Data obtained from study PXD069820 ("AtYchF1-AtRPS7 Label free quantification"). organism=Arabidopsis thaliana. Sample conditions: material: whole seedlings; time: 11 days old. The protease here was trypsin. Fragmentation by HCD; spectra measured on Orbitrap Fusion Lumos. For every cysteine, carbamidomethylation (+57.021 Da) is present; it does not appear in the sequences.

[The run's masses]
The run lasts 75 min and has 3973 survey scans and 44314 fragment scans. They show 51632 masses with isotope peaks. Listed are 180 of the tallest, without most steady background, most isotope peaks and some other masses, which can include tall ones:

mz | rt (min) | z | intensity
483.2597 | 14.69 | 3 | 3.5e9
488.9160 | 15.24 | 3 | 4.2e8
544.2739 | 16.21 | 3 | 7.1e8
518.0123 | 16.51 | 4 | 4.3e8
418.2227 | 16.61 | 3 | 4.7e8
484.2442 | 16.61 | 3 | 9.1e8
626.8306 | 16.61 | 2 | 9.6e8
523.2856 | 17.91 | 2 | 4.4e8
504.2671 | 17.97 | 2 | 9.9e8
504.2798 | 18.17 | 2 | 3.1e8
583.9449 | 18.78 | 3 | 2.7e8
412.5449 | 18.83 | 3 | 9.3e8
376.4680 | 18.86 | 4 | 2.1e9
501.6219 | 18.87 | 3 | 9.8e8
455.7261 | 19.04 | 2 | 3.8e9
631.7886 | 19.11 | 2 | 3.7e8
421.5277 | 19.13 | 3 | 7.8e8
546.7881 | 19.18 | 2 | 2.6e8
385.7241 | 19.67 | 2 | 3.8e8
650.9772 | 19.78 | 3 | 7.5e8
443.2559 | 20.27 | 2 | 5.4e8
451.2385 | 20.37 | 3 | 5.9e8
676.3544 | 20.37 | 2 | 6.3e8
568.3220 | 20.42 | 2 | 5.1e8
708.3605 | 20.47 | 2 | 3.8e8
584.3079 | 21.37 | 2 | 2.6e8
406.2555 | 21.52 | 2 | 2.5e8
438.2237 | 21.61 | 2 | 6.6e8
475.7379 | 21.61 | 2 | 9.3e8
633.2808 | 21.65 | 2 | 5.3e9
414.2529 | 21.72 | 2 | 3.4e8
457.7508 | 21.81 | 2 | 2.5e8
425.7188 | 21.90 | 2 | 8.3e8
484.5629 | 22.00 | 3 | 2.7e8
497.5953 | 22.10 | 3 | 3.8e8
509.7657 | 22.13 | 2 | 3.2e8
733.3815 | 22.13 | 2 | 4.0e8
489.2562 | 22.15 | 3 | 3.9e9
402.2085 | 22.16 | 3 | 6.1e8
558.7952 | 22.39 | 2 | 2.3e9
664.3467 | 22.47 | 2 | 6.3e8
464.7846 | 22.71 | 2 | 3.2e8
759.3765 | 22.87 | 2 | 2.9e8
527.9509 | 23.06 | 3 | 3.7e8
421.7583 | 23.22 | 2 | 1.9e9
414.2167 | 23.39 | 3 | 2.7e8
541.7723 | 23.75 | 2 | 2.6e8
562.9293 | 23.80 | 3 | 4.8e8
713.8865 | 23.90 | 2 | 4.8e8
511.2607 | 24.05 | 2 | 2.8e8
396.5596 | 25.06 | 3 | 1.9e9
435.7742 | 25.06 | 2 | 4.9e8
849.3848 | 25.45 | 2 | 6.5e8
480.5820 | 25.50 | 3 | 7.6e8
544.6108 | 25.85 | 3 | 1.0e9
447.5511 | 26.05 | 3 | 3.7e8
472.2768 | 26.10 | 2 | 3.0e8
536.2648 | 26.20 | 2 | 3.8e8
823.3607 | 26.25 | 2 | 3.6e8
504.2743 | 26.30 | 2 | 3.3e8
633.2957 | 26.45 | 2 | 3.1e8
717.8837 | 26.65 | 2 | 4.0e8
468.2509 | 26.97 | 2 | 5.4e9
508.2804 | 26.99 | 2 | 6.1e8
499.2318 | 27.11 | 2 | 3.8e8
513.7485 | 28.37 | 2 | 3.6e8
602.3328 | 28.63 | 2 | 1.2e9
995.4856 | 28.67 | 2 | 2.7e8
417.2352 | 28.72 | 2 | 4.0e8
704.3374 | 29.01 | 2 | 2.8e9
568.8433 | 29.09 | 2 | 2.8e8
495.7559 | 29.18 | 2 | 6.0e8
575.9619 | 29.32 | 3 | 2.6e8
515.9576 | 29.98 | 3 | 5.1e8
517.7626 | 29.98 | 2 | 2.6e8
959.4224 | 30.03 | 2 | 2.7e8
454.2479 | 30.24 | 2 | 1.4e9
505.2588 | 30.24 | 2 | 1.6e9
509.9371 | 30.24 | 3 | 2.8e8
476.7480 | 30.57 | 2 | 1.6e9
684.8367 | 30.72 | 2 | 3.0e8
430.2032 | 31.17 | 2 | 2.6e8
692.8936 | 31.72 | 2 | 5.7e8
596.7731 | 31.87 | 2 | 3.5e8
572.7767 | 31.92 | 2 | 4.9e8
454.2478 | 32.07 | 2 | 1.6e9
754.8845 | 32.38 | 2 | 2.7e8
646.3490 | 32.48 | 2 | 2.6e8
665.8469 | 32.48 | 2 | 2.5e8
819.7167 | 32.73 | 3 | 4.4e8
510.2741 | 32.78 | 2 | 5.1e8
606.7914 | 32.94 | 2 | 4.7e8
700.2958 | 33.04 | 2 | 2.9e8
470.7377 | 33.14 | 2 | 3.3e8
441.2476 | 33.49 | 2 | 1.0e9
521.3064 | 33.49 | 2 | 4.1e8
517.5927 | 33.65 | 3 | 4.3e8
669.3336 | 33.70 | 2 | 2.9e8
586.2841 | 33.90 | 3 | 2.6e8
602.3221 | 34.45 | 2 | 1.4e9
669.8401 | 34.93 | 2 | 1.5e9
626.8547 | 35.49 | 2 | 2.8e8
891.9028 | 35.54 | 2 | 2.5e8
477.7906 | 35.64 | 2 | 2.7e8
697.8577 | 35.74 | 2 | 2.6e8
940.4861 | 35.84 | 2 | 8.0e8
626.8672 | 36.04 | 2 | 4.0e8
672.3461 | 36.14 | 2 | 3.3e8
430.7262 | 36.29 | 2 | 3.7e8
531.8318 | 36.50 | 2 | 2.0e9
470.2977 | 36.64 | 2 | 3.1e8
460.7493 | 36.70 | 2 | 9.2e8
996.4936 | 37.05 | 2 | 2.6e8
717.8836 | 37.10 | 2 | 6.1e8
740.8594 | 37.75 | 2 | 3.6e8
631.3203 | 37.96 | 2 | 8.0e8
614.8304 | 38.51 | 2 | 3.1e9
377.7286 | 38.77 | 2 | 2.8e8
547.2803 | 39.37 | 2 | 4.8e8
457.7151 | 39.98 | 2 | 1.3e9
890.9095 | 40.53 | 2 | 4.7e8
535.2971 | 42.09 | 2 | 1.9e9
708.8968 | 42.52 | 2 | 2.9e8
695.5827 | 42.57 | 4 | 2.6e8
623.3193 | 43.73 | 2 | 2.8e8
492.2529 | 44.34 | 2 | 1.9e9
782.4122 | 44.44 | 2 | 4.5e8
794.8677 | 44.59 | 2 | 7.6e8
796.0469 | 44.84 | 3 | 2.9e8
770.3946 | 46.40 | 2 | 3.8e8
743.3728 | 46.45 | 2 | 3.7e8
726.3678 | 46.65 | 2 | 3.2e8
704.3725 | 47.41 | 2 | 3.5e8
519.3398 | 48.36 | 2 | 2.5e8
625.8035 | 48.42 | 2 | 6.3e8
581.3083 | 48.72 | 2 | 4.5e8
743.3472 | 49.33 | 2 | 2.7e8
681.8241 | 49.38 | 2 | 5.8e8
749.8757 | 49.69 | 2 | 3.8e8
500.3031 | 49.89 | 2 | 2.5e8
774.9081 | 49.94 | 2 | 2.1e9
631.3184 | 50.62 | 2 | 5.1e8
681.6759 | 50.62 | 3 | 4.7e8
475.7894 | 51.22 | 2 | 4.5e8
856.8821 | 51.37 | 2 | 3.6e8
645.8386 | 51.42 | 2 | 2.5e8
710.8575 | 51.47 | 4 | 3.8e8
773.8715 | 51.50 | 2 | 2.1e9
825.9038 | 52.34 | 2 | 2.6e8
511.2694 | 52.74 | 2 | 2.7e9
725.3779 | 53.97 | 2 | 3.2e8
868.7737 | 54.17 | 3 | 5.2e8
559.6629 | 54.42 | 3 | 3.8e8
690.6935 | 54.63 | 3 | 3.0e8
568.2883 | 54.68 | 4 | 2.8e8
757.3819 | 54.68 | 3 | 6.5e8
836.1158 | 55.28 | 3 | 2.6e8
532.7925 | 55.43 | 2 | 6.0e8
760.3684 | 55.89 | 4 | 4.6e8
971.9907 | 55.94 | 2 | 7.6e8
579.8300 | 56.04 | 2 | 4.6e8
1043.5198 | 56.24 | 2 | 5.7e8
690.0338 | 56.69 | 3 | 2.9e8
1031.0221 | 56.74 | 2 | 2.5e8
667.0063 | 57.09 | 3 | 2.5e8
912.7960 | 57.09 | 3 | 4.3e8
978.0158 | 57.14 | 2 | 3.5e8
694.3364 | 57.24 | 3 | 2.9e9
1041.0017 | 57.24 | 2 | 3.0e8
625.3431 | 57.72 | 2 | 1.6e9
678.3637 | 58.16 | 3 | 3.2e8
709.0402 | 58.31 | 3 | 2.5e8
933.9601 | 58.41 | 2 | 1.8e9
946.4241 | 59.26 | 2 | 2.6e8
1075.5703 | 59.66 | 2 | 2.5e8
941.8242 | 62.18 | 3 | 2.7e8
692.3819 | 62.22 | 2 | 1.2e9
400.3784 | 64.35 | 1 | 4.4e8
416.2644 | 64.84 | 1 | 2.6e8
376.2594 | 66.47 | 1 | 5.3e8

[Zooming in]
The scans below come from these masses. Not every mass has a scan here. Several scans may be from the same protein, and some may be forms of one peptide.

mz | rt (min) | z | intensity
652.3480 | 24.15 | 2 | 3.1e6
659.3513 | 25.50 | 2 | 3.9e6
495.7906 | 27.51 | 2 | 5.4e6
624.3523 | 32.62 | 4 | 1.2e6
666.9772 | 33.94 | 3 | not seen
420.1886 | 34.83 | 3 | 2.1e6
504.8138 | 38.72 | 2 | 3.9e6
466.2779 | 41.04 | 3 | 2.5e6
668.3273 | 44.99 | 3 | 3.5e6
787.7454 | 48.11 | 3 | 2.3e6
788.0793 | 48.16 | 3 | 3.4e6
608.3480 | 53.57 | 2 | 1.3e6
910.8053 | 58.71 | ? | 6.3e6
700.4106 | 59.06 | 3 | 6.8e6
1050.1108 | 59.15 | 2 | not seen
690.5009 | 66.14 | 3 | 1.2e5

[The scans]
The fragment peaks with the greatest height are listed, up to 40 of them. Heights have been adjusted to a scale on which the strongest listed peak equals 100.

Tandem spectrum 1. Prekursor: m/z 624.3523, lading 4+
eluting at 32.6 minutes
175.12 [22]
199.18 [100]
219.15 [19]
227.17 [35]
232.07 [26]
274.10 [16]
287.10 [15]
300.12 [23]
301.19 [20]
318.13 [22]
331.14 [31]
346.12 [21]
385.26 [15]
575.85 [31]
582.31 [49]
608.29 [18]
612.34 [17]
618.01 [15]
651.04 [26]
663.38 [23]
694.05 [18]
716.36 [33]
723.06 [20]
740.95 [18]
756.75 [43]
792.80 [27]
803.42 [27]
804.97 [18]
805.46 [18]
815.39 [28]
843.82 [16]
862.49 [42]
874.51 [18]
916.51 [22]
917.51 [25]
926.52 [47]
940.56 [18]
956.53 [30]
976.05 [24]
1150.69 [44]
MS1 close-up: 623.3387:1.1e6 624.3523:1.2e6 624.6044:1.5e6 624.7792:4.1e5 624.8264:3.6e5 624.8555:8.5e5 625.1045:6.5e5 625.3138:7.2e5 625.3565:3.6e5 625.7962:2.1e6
Explained peaks:
y1 +R: 175.12
y3 +PI: 385.26
y9: 940.56
y11 +PI: 1150.69
y11++: 575.85
y14++ +TTK: 740.95
y15++ +Q: 804.97
y16++ +D: 862.49
y17++ +Q: 926.52
y17+++: 618.01
y18++ +V: 976.05
y18+++: 651.04
y19+++ +E: 694.05
y20+++ +S: 723.06
y21+++ +T: 756.75
b2 +LI: 227.17
y17-H2O++: 917.51
a2: 199.18
internal TSE-H2O: 300.12
internal TSE: 318.13
Possible peptides:
1. LITSEVQDQTTKPIAGEGLKPIR, probability 99%

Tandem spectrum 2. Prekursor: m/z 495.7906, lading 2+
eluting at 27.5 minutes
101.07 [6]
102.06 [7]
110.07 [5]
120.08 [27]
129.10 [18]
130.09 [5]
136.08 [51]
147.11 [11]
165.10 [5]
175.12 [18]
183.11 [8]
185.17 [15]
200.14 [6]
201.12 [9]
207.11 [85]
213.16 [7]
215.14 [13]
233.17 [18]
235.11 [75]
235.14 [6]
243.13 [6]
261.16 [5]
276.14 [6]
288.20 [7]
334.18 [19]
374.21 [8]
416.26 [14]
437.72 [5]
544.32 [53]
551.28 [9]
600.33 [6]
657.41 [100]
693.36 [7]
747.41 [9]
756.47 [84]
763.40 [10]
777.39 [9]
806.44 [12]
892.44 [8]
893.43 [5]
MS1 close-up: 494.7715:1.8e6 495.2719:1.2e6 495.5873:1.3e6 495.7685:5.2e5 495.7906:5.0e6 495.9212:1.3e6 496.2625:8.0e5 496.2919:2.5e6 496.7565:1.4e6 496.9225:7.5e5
Explained peaks:
y1 +R: 175.12
y2 +I: 288.20
y3 +Q: 416.26
y4 +Q: 544.32
y5 +L: 657.41
y6 +V: 756.47
b2 +AY: 235.11
b3 +V: 334.18
a2: 207.11
internal VL-CO: 185.17
internal VL: 213.16
Imm-Q: 101.07
Imm-Y: 136.08
Possible peptides:
1. AYVLQQIR, probability 99%

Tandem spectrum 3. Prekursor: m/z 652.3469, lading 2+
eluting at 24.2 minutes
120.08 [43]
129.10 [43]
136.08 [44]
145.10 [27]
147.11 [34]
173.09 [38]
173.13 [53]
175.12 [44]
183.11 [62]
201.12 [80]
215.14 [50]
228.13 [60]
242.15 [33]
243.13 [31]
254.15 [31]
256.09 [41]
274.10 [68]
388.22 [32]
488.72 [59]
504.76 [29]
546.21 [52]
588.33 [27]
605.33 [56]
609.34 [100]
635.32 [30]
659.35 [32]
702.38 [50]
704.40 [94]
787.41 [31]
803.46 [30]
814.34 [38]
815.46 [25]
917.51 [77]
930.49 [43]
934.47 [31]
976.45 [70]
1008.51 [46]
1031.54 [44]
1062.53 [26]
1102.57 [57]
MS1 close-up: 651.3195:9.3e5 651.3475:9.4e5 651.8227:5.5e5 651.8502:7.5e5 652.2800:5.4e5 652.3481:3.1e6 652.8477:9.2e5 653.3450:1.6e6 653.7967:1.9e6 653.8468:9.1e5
Explained peaks:
y1 +K: 147.11
y6: 605.33
y7 +V: 704.40
y8 +V: 803.46
y9 +N: 917.51
b3 +ASD: 274.10
y1-H2O: 129.10
b3-H2O: 256.09
Possible peptides:
1. ASDINVVSAATQK, probability 99%

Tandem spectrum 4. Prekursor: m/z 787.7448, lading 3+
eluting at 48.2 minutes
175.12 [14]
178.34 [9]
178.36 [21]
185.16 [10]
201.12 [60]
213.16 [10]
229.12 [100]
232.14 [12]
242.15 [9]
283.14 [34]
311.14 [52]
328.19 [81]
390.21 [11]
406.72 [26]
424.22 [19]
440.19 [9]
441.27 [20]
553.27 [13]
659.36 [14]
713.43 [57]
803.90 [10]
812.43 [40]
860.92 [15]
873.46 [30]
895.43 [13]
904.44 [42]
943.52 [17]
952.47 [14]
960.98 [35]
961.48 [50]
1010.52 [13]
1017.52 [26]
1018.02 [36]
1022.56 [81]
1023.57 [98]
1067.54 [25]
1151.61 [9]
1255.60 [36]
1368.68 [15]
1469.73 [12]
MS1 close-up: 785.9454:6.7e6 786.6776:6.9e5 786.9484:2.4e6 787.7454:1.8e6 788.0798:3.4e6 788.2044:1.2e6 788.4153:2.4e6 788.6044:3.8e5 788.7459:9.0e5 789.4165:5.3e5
Explained peaks:
y1 +R: 175.12
y3 +TN: 390.21
y6 +PLL: 713.43
y7 +C: 873.46
y8 +H: 1010.52
y9 +G: 1067.54
y11 +GM: 1255.60
y12 +I: 1368.68
y13 +T: 1469.73
y14++ +H: 803.90
y16++ +GG: 860.92
y17++ +S: 904.44
y18++ +L: 960.98
y19++ +I: 1017.52
b2 +DL: 229.12
b3 +V: 328.19
b4 +I: 441.27
y17-H2O++: 895.43
y18-NH3++: 952.47
a2: 201.12
internal LV-CO: 185.16
internal LV: 213.16
y18++ M+1: 961.48
y19++ M+1: 1018.02
Possible peptides:
1. DLVILSGGHTIGMGHCPLLTNR, probability 99%

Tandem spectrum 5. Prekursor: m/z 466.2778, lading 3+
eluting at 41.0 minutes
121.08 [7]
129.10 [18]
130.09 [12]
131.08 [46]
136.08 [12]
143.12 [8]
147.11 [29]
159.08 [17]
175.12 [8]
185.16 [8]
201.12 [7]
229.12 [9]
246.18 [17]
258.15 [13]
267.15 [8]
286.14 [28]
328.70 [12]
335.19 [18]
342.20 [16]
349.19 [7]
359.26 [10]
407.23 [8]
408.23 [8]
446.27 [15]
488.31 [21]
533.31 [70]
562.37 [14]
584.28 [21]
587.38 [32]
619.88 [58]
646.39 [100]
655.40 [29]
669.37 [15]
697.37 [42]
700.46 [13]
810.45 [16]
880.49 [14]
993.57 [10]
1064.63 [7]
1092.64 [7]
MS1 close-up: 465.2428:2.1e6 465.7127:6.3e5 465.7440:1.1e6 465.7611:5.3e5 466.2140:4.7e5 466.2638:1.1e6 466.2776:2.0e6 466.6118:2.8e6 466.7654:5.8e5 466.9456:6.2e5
Explained peaks:
y1 +K: 147.11
y2 +V: 246.18
y3 +L: 359.26
y4 +E: 488.31
y5 +V: 587.38
y6 +L: 700.46
y10++: 562.37
y11++ +D: 619.88
y12++ +A: 655.40
b2 +SA: 159.08
b6: 584.28
b7 +L: 697.37
b7++: 349.19
b8 +L: 810.45
y1-H2O: 129.10
y1-NH3: 130.09
y12-H2O++: 646.39
a2: 131.08
a7: 669.37
internal VE-CO: 201.12
internal VE: 229.12
internal LVE: 342.20
Possible peptides:
1. SADRPGLLVELVK, probability 99%

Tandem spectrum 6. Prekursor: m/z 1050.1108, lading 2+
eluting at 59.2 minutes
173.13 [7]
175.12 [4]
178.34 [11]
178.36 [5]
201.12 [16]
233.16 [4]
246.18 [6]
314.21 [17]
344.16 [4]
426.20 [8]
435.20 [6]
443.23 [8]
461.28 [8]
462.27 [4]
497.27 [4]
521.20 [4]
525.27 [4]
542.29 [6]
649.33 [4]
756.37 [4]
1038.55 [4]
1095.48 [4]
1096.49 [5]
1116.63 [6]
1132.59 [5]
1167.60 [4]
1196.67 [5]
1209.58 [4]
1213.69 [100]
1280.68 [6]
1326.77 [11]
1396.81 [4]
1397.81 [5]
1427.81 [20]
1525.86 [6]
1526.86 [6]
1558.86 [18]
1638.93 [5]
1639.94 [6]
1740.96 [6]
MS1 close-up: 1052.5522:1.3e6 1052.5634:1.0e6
Explained peaks:
y2 +VK: 246.18
y13: 1396.81
y14 +E: 1525.86
y15 +I: 1638.93
b2 +SL: 201.12
b3 +L: 314.21
b4 +F: 461.28
b10: 1132.59
b16: 1740.96
a2: 173.13
y13 M+1: 1397.81
y14 M+1: 1526.86
y15 M+1: 1639.94
Possible peptides:
1. SLLFIESADRPGLLVELVK, probability 90%

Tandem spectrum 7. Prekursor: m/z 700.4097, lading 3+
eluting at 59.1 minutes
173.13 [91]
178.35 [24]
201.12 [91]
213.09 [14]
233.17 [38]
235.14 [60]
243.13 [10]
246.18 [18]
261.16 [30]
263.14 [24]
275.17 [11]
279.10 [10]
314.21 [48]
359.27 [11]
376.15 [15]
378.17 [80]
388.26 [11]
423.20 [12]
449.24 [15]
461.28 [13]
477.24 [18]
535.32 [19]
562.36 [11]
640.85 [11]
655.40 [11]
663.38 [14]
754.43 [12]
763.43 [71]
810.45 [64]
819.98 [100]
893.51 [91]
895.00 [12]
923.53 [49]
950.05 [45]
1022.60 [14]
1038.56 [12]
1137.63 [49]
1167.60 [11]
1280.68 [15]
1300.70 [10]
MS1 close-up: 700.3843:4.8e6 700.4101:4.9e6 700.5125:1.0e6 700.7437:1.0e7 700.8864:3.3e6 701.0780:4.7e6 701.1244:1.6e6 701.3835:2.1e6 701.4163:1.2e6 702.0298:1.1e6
Same neutral mass as scan 6, in a different charge state and at about the same time. The peaks in common include that scan's b2, b3, b4 and y2.
Explained peaks:
y2 +VK: 246.18
y3 +L: 359.27
y10++: 562.36
y12++ +AD: 655.40
y14++ +ES: 763.43
y15++ +I: 819.98
y16++ +F: 893.51
y17++ +L: 950.05
b2 +SL: 201.12
b3 +L: 314.21
b4 +F: 461.28
y14-H2O++: 754.43
a2: 173.13
internal LF-CO: 233.17
internal IE: 243.13
internal LF: 261.16
Possible peptides:
1. SLLFIESADRPGLLVELVK, probability 90%
Likely co-fragmented peptide: VYDVIFQFIQK, 2+, precursor 700.39. Ions: b2 263.14, y2 275.17, b3 378.17, y3 388.26, b4 477.24, y4 535.32, y5 663.38, y6 810.45, y7 923.53, y8 1022.60, y9 1137.63, y10 1300.70

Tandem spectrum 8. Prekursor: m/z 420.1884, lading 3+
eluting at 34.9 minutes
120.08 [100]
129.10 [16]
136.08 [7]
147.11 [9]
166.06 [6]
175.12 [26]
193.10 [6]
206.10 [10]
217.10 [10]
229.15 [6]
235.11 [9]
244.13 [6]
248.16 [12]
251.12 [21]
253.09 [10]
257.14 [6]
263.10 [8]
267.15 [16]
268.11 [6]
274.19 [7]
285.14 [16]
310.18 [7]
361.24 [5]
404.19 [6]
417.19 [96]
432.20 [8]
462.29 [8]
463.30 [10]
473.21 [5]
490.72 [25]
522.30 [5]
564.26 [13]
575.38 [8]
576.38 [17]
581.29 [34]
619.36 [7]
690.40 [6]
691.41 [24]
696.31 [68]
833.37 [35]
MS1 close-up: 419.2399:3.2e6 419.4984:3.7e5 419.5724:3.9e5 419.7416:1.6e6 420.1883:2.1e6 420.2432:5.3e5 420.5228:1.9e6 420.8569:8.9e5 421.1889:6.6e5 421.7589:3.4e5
Explained peaks:
y1 +R: 175.12
y2 +V: 274.19
y4 +CF: 581.29
y5 +D: 696.31
y6 +H: 833.37
y6++: 417.19
y7++ +F: 490.72
y8++ +F: 564.26
a2: 251.12
internal HD: 253.09
internal FH-CO: 257.14
internal FH: 285.14
internal FFH: 432.20
Imm-F: 120.08
Possible peptides:
1. MFFHDCFVR, probability 99%
Likely co-fragmented peptide: FDITLTK, 2+, precursor 419.24. Ions: y1 147.11, y2 248.16, b2 263.10, y3 361.24, y4 462.29, y5 575.38, y6 690.40

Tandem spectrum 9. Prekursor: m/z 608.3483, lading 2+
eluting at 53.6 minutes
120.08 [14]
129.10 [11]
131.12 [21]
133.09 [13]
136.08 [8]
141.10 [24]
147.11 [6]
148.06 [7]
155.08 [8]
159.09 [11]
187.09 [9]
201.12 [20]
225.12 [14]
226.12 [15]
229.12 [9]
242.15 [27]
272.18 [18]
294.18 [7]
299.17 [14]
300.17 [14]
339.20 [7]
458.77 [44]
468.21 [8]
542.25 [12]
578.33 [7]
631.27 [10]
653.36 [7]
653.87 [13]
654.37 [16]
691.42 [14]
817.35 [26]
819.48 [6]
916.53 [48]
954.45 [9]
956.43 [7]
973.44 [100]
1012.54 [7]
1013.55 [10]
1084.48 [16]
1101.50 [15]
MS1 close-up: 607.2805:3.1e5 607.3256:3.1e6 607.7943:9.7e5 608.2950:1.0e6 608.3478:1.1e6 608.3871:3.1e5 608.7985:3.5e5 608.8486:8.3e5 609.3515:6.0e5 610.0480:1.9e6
Explained peaks:
y1 +K: 147.11
y2 +F: 294.18
y5 +VQG: 578.33
y6 +L: 691.42
y7 +Q: 819.48
y8 +P: 916.53
y8++: 458.77
b2 +LW: 300.17
y1-H2O: 129.10
a2: 272.18
internal PQL: 339.20
Imm-F: 120.08
Imm-W: 159.09
Possible peptides:
1. LWPQLVQGFK, probability 99%

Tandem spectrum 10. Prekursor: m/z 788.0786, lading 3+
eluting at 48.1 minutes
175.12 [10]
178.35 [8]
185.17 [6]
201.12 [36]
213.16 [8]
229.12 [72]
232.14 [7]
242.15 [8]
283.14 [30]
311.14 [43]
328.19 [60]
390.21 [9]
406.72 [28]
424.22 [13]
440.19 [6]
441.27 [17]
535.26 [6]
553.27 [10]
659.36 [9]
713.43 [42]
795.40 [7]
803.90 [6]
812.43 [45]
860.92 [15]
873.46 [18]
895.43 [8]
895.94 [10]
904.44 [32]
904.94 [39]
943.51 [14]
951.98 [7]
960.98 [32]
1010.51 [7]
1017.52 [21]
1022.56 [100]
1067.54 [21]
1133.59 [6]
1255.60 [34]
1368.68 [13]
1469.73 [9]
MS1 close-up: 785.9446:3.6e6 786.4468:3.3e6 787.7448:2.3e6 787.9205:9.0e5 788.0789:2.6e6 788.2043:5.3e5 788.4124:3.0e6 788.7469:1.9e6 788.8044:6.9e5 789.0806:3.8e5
Explained peaks:
y1 +R: 175.12
y3 +TN: 390.21
y6 +PLL: 713.43
y7 +C: 873.46
y8 +H: 1010.51
y9 +G: 1067.54
y11 +GM: 1255.60
y12 +I: 1368.68
y13 +T: 1469.73
y14++ +H: 803.90
y16++ +GG: 860.92
y17++ +S: 904.44
y18++ +L: 960.98
y19++ +I: 1017.52
b2 +DL: 229.12
b3 +V: 328.19
b4 +I: 441.27
y17-H2O++: 895.43
y18-H2O++: 951.98
a2: 201.12
internal LV-CO: 185.17
internal LV: 213.16
y17-H2O++ M+1: 895.94
y17++ M+1: 904.94
Possible peptides:
1. DLVILSGGHTIGMGHCPLLTNR isolated at M+1, probability 99%

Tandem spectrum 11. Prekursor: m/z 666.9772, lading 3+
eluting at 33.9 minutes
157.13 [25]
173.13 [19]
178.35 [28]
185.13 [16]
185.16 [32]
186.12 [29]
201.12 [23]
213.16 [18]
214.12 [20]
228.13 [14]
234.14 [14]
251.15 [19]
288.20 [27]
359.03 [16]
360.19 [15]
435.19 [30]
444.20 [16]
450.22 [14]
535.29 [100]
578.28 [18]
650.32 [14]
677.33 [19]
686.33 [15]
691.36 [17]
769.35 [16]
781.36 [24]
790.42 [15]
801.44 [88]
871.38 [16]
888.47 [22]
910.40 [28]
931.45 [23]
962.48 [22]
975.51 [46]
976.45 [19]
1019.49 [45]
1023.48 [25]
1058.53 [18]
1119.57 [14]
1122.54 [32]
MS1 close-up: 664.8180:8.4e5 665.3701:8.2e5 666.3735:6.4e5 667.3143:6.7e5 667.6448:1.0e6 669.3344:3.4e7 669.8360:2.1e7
Explained peaks:
y5: 535.29
y6 +D: 650.32
y7 +M: 781.36
y8 +E: 910.40
y9 +L: 1023.48
b9: 976.45
b8-H2O++: 444.20
Possible peptides:
1. CKPTDTTTALEMDPGSFK, probability 90%

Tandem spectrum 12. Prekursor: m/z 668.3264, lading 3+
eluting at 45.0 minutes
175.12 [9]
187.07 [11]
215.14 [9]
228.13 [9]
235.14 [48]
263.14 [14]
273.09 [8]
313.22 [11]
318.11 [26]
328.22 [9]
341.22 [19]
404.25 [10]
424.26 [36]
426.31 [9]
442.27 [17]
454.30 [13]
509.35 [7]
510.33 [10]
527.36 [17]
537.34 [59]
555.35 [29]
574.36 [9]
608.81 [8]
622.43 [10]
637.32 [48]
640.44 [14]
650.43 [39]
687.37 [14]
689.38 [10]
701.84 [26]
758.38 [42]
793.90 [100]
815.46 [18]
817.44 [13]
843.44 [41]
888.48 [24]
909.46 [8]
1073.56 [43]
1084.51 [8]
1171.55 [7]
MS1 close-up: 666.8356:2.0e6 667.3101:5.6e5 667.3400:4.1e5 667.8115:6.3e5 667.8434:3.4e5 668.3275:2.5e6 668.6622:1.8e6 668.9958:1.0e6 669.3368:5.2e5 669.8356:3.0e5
Explained peaks:
y1 +R: 175.12
y10++: 608.81
y11++ +G: 637.32
y12++ +E: 701.84
y13++ +L: 758.38
y14++ +A: 793.90
y15++ +V: 843.44
b2 +DA: 187.07
b3 +M: 318.11
Possible peptides:
1. DAMVALEGPSWEVETGRR, probability 90%

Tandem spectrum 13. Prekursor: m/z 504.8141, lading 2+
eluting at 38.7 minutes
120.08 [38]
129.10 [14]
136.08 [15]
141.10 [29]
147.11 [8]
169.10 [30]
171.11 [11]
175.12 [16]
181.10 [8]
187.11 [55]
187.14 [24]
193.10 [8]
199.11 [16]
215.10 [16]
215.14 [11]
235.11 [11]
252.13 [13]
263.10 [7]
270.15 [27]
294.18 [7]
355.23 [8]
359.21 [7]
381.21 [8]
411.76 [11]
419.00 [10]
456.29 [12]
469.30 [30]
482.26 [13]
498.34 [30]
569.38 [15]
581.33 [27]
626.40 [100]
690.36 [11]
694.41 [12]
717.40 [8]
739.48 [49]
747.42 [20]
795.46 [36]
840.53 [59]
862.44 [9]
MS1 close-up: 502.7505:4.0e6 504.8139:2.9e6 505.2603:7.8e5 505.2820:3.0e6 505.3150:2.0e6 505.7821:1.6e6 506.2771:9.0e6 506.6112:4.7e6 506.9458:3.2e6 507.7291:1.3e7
Explained peaks:
y1 +R: 175.12
y4 +PLL: 498.34
y5 +A: 569.38
y6 +G: 626.40
y7 +L: 739.48
y8 +T: 840.53
y9++ +P: 469.30
b2 +AP: 169.10
b3 +T: 270.15
y8-H2O++: 411.76
b3-H2O: 252.13
a2: 141.10
internal LG: 171.11
internal PT-H2O: 181.10
internal TL-CO: 187.14
internal PT: 199.11
internal TL: 215.14
Possible peptides:
1. APTLGAPLLR, probability 99%
Likely co-fragmented peptide: DVTIVTFSK, 2+, precursor 505.28. Ions: y1 147.11, b2 215.10, y3 381.21, y4 482.26, y5 581.33, y6 694.41, y7 795.46

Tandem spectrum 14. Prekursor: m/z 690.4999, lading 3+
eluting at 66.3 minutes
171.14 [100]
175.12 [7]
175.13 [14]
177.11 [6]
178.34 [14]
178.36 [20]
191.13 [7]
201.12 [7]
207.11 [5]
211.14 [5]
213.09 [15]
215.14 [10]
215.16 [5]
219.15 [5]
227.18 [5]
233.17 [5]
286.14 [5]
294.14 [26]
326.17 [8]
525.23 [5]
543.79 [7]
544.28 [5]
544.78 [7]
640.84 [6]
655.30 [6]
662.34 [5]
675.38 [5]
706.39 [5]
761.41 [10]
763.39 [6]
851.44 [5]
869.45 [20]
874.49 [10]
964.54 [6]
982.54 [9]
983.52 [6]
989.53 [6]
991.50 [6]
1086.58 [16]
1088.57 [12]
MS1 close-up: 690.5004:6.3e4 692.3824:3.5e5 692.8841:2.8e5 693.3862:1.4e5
Explained peaks: none made
Possible peptides: unknown

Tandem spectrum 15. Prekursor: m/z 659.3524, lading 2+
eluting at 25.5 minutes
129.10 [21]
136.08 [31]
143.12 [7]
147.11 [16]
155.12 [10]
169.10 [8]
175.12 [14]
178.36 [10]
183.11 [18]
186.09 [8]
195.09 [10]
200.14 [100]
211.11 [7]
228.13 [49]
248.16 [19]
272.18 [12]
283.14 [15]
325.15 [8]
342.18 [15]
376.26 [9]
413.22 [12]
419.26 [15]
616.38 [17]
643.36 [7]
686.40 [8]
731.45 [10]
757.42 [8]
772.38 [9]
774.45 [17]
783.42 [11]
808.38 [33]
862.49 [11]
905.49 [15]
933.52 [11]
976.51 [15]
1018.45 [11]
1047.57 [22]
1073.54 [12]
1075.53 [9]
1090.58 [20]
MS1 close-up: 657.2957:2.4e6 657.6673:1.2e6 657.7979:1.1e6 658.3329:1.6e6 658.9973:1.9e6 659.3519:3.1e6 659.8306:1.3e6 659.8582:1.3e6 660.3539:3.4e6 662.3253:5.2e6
Explained peaks:
y1 +R: 175.12
y8: 905.49
y10 +NA: 1090.58
b2 +IN: 228.13
b3 +N: 342.18
b4 +A: 413.22
y10-NH3: 1073.54
b2-NH3: 211.11
b3-NH3: 325.15
a2: 200.14
internal NA: 186.09
Possible peptides:
1. INNALAQAM[Oxidation]ISR, probability 60%

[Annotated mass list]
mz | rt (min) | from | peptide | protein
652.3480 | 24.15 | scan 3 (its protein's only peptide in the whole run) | ASDINVVSAATQK | KEA3 (rests on one peptide)
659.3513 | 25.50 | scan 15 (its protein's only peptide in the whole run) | INNALAQAM[Oxidation]ISR (uncertain) | Tryptophan synthase (A0A7G2FFL9), if the peptide is right (rests on one peptide)
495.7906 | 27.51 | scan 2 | AYVLQQIR | PER27
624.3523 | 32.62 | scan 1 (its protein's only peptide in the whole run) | LITSEVQDQTTKPIAGEGLKPIR | At1g80180 (rests on one peptide)
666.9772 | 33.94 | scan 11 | CKPTDTTTALEMDPGSFK | PER27 (or a close relative)
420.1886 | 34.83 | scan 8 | MFFHDCFVR | PER27 (or a close relative)
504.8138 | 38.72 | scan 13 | APTLGAPLLR | PER27
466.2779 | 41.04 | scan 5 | SADRPGLLVELVK | ACR11
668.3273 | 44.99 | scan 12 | DAMVALEGPSWEVETGRR | PER27
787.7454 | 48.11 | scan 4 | DLVILSGGHTIGMGHCPLLTNR | PER27
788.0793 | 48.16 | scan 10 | DLVILSGGHTIGMGHCPLLTNR isolated at M+1 | PER27
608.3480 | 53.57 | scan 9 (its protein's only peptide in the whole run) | LWPQLVQGFK | NUP54 (rests on one peptide)
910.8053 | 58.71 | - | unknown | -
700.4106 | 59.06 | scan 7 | SLLFIESADRPGLLVELVK | ACR11
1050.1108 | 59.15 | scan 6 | SLLFIESADRPGLLVELVK | ACR11
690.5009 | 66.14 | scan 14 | unknown | -

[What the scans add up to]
- Scans 2, 4, 8, 10, 11, 12 and 13: 6 peptides of Peroxidase 27 (PER27, Q43735). These scans cover residues 53-71, 129-146, 181-202, 228-245 and 276-283 of its 321 residues. 2 of the peptides could also come from a close relative.
- Scans 5, 6 and 7: 2 peptides of ACT domain-containing protein ACR11 (ACR11, Q9FZ47). These scans cover residues 212-230 of its 290 residues.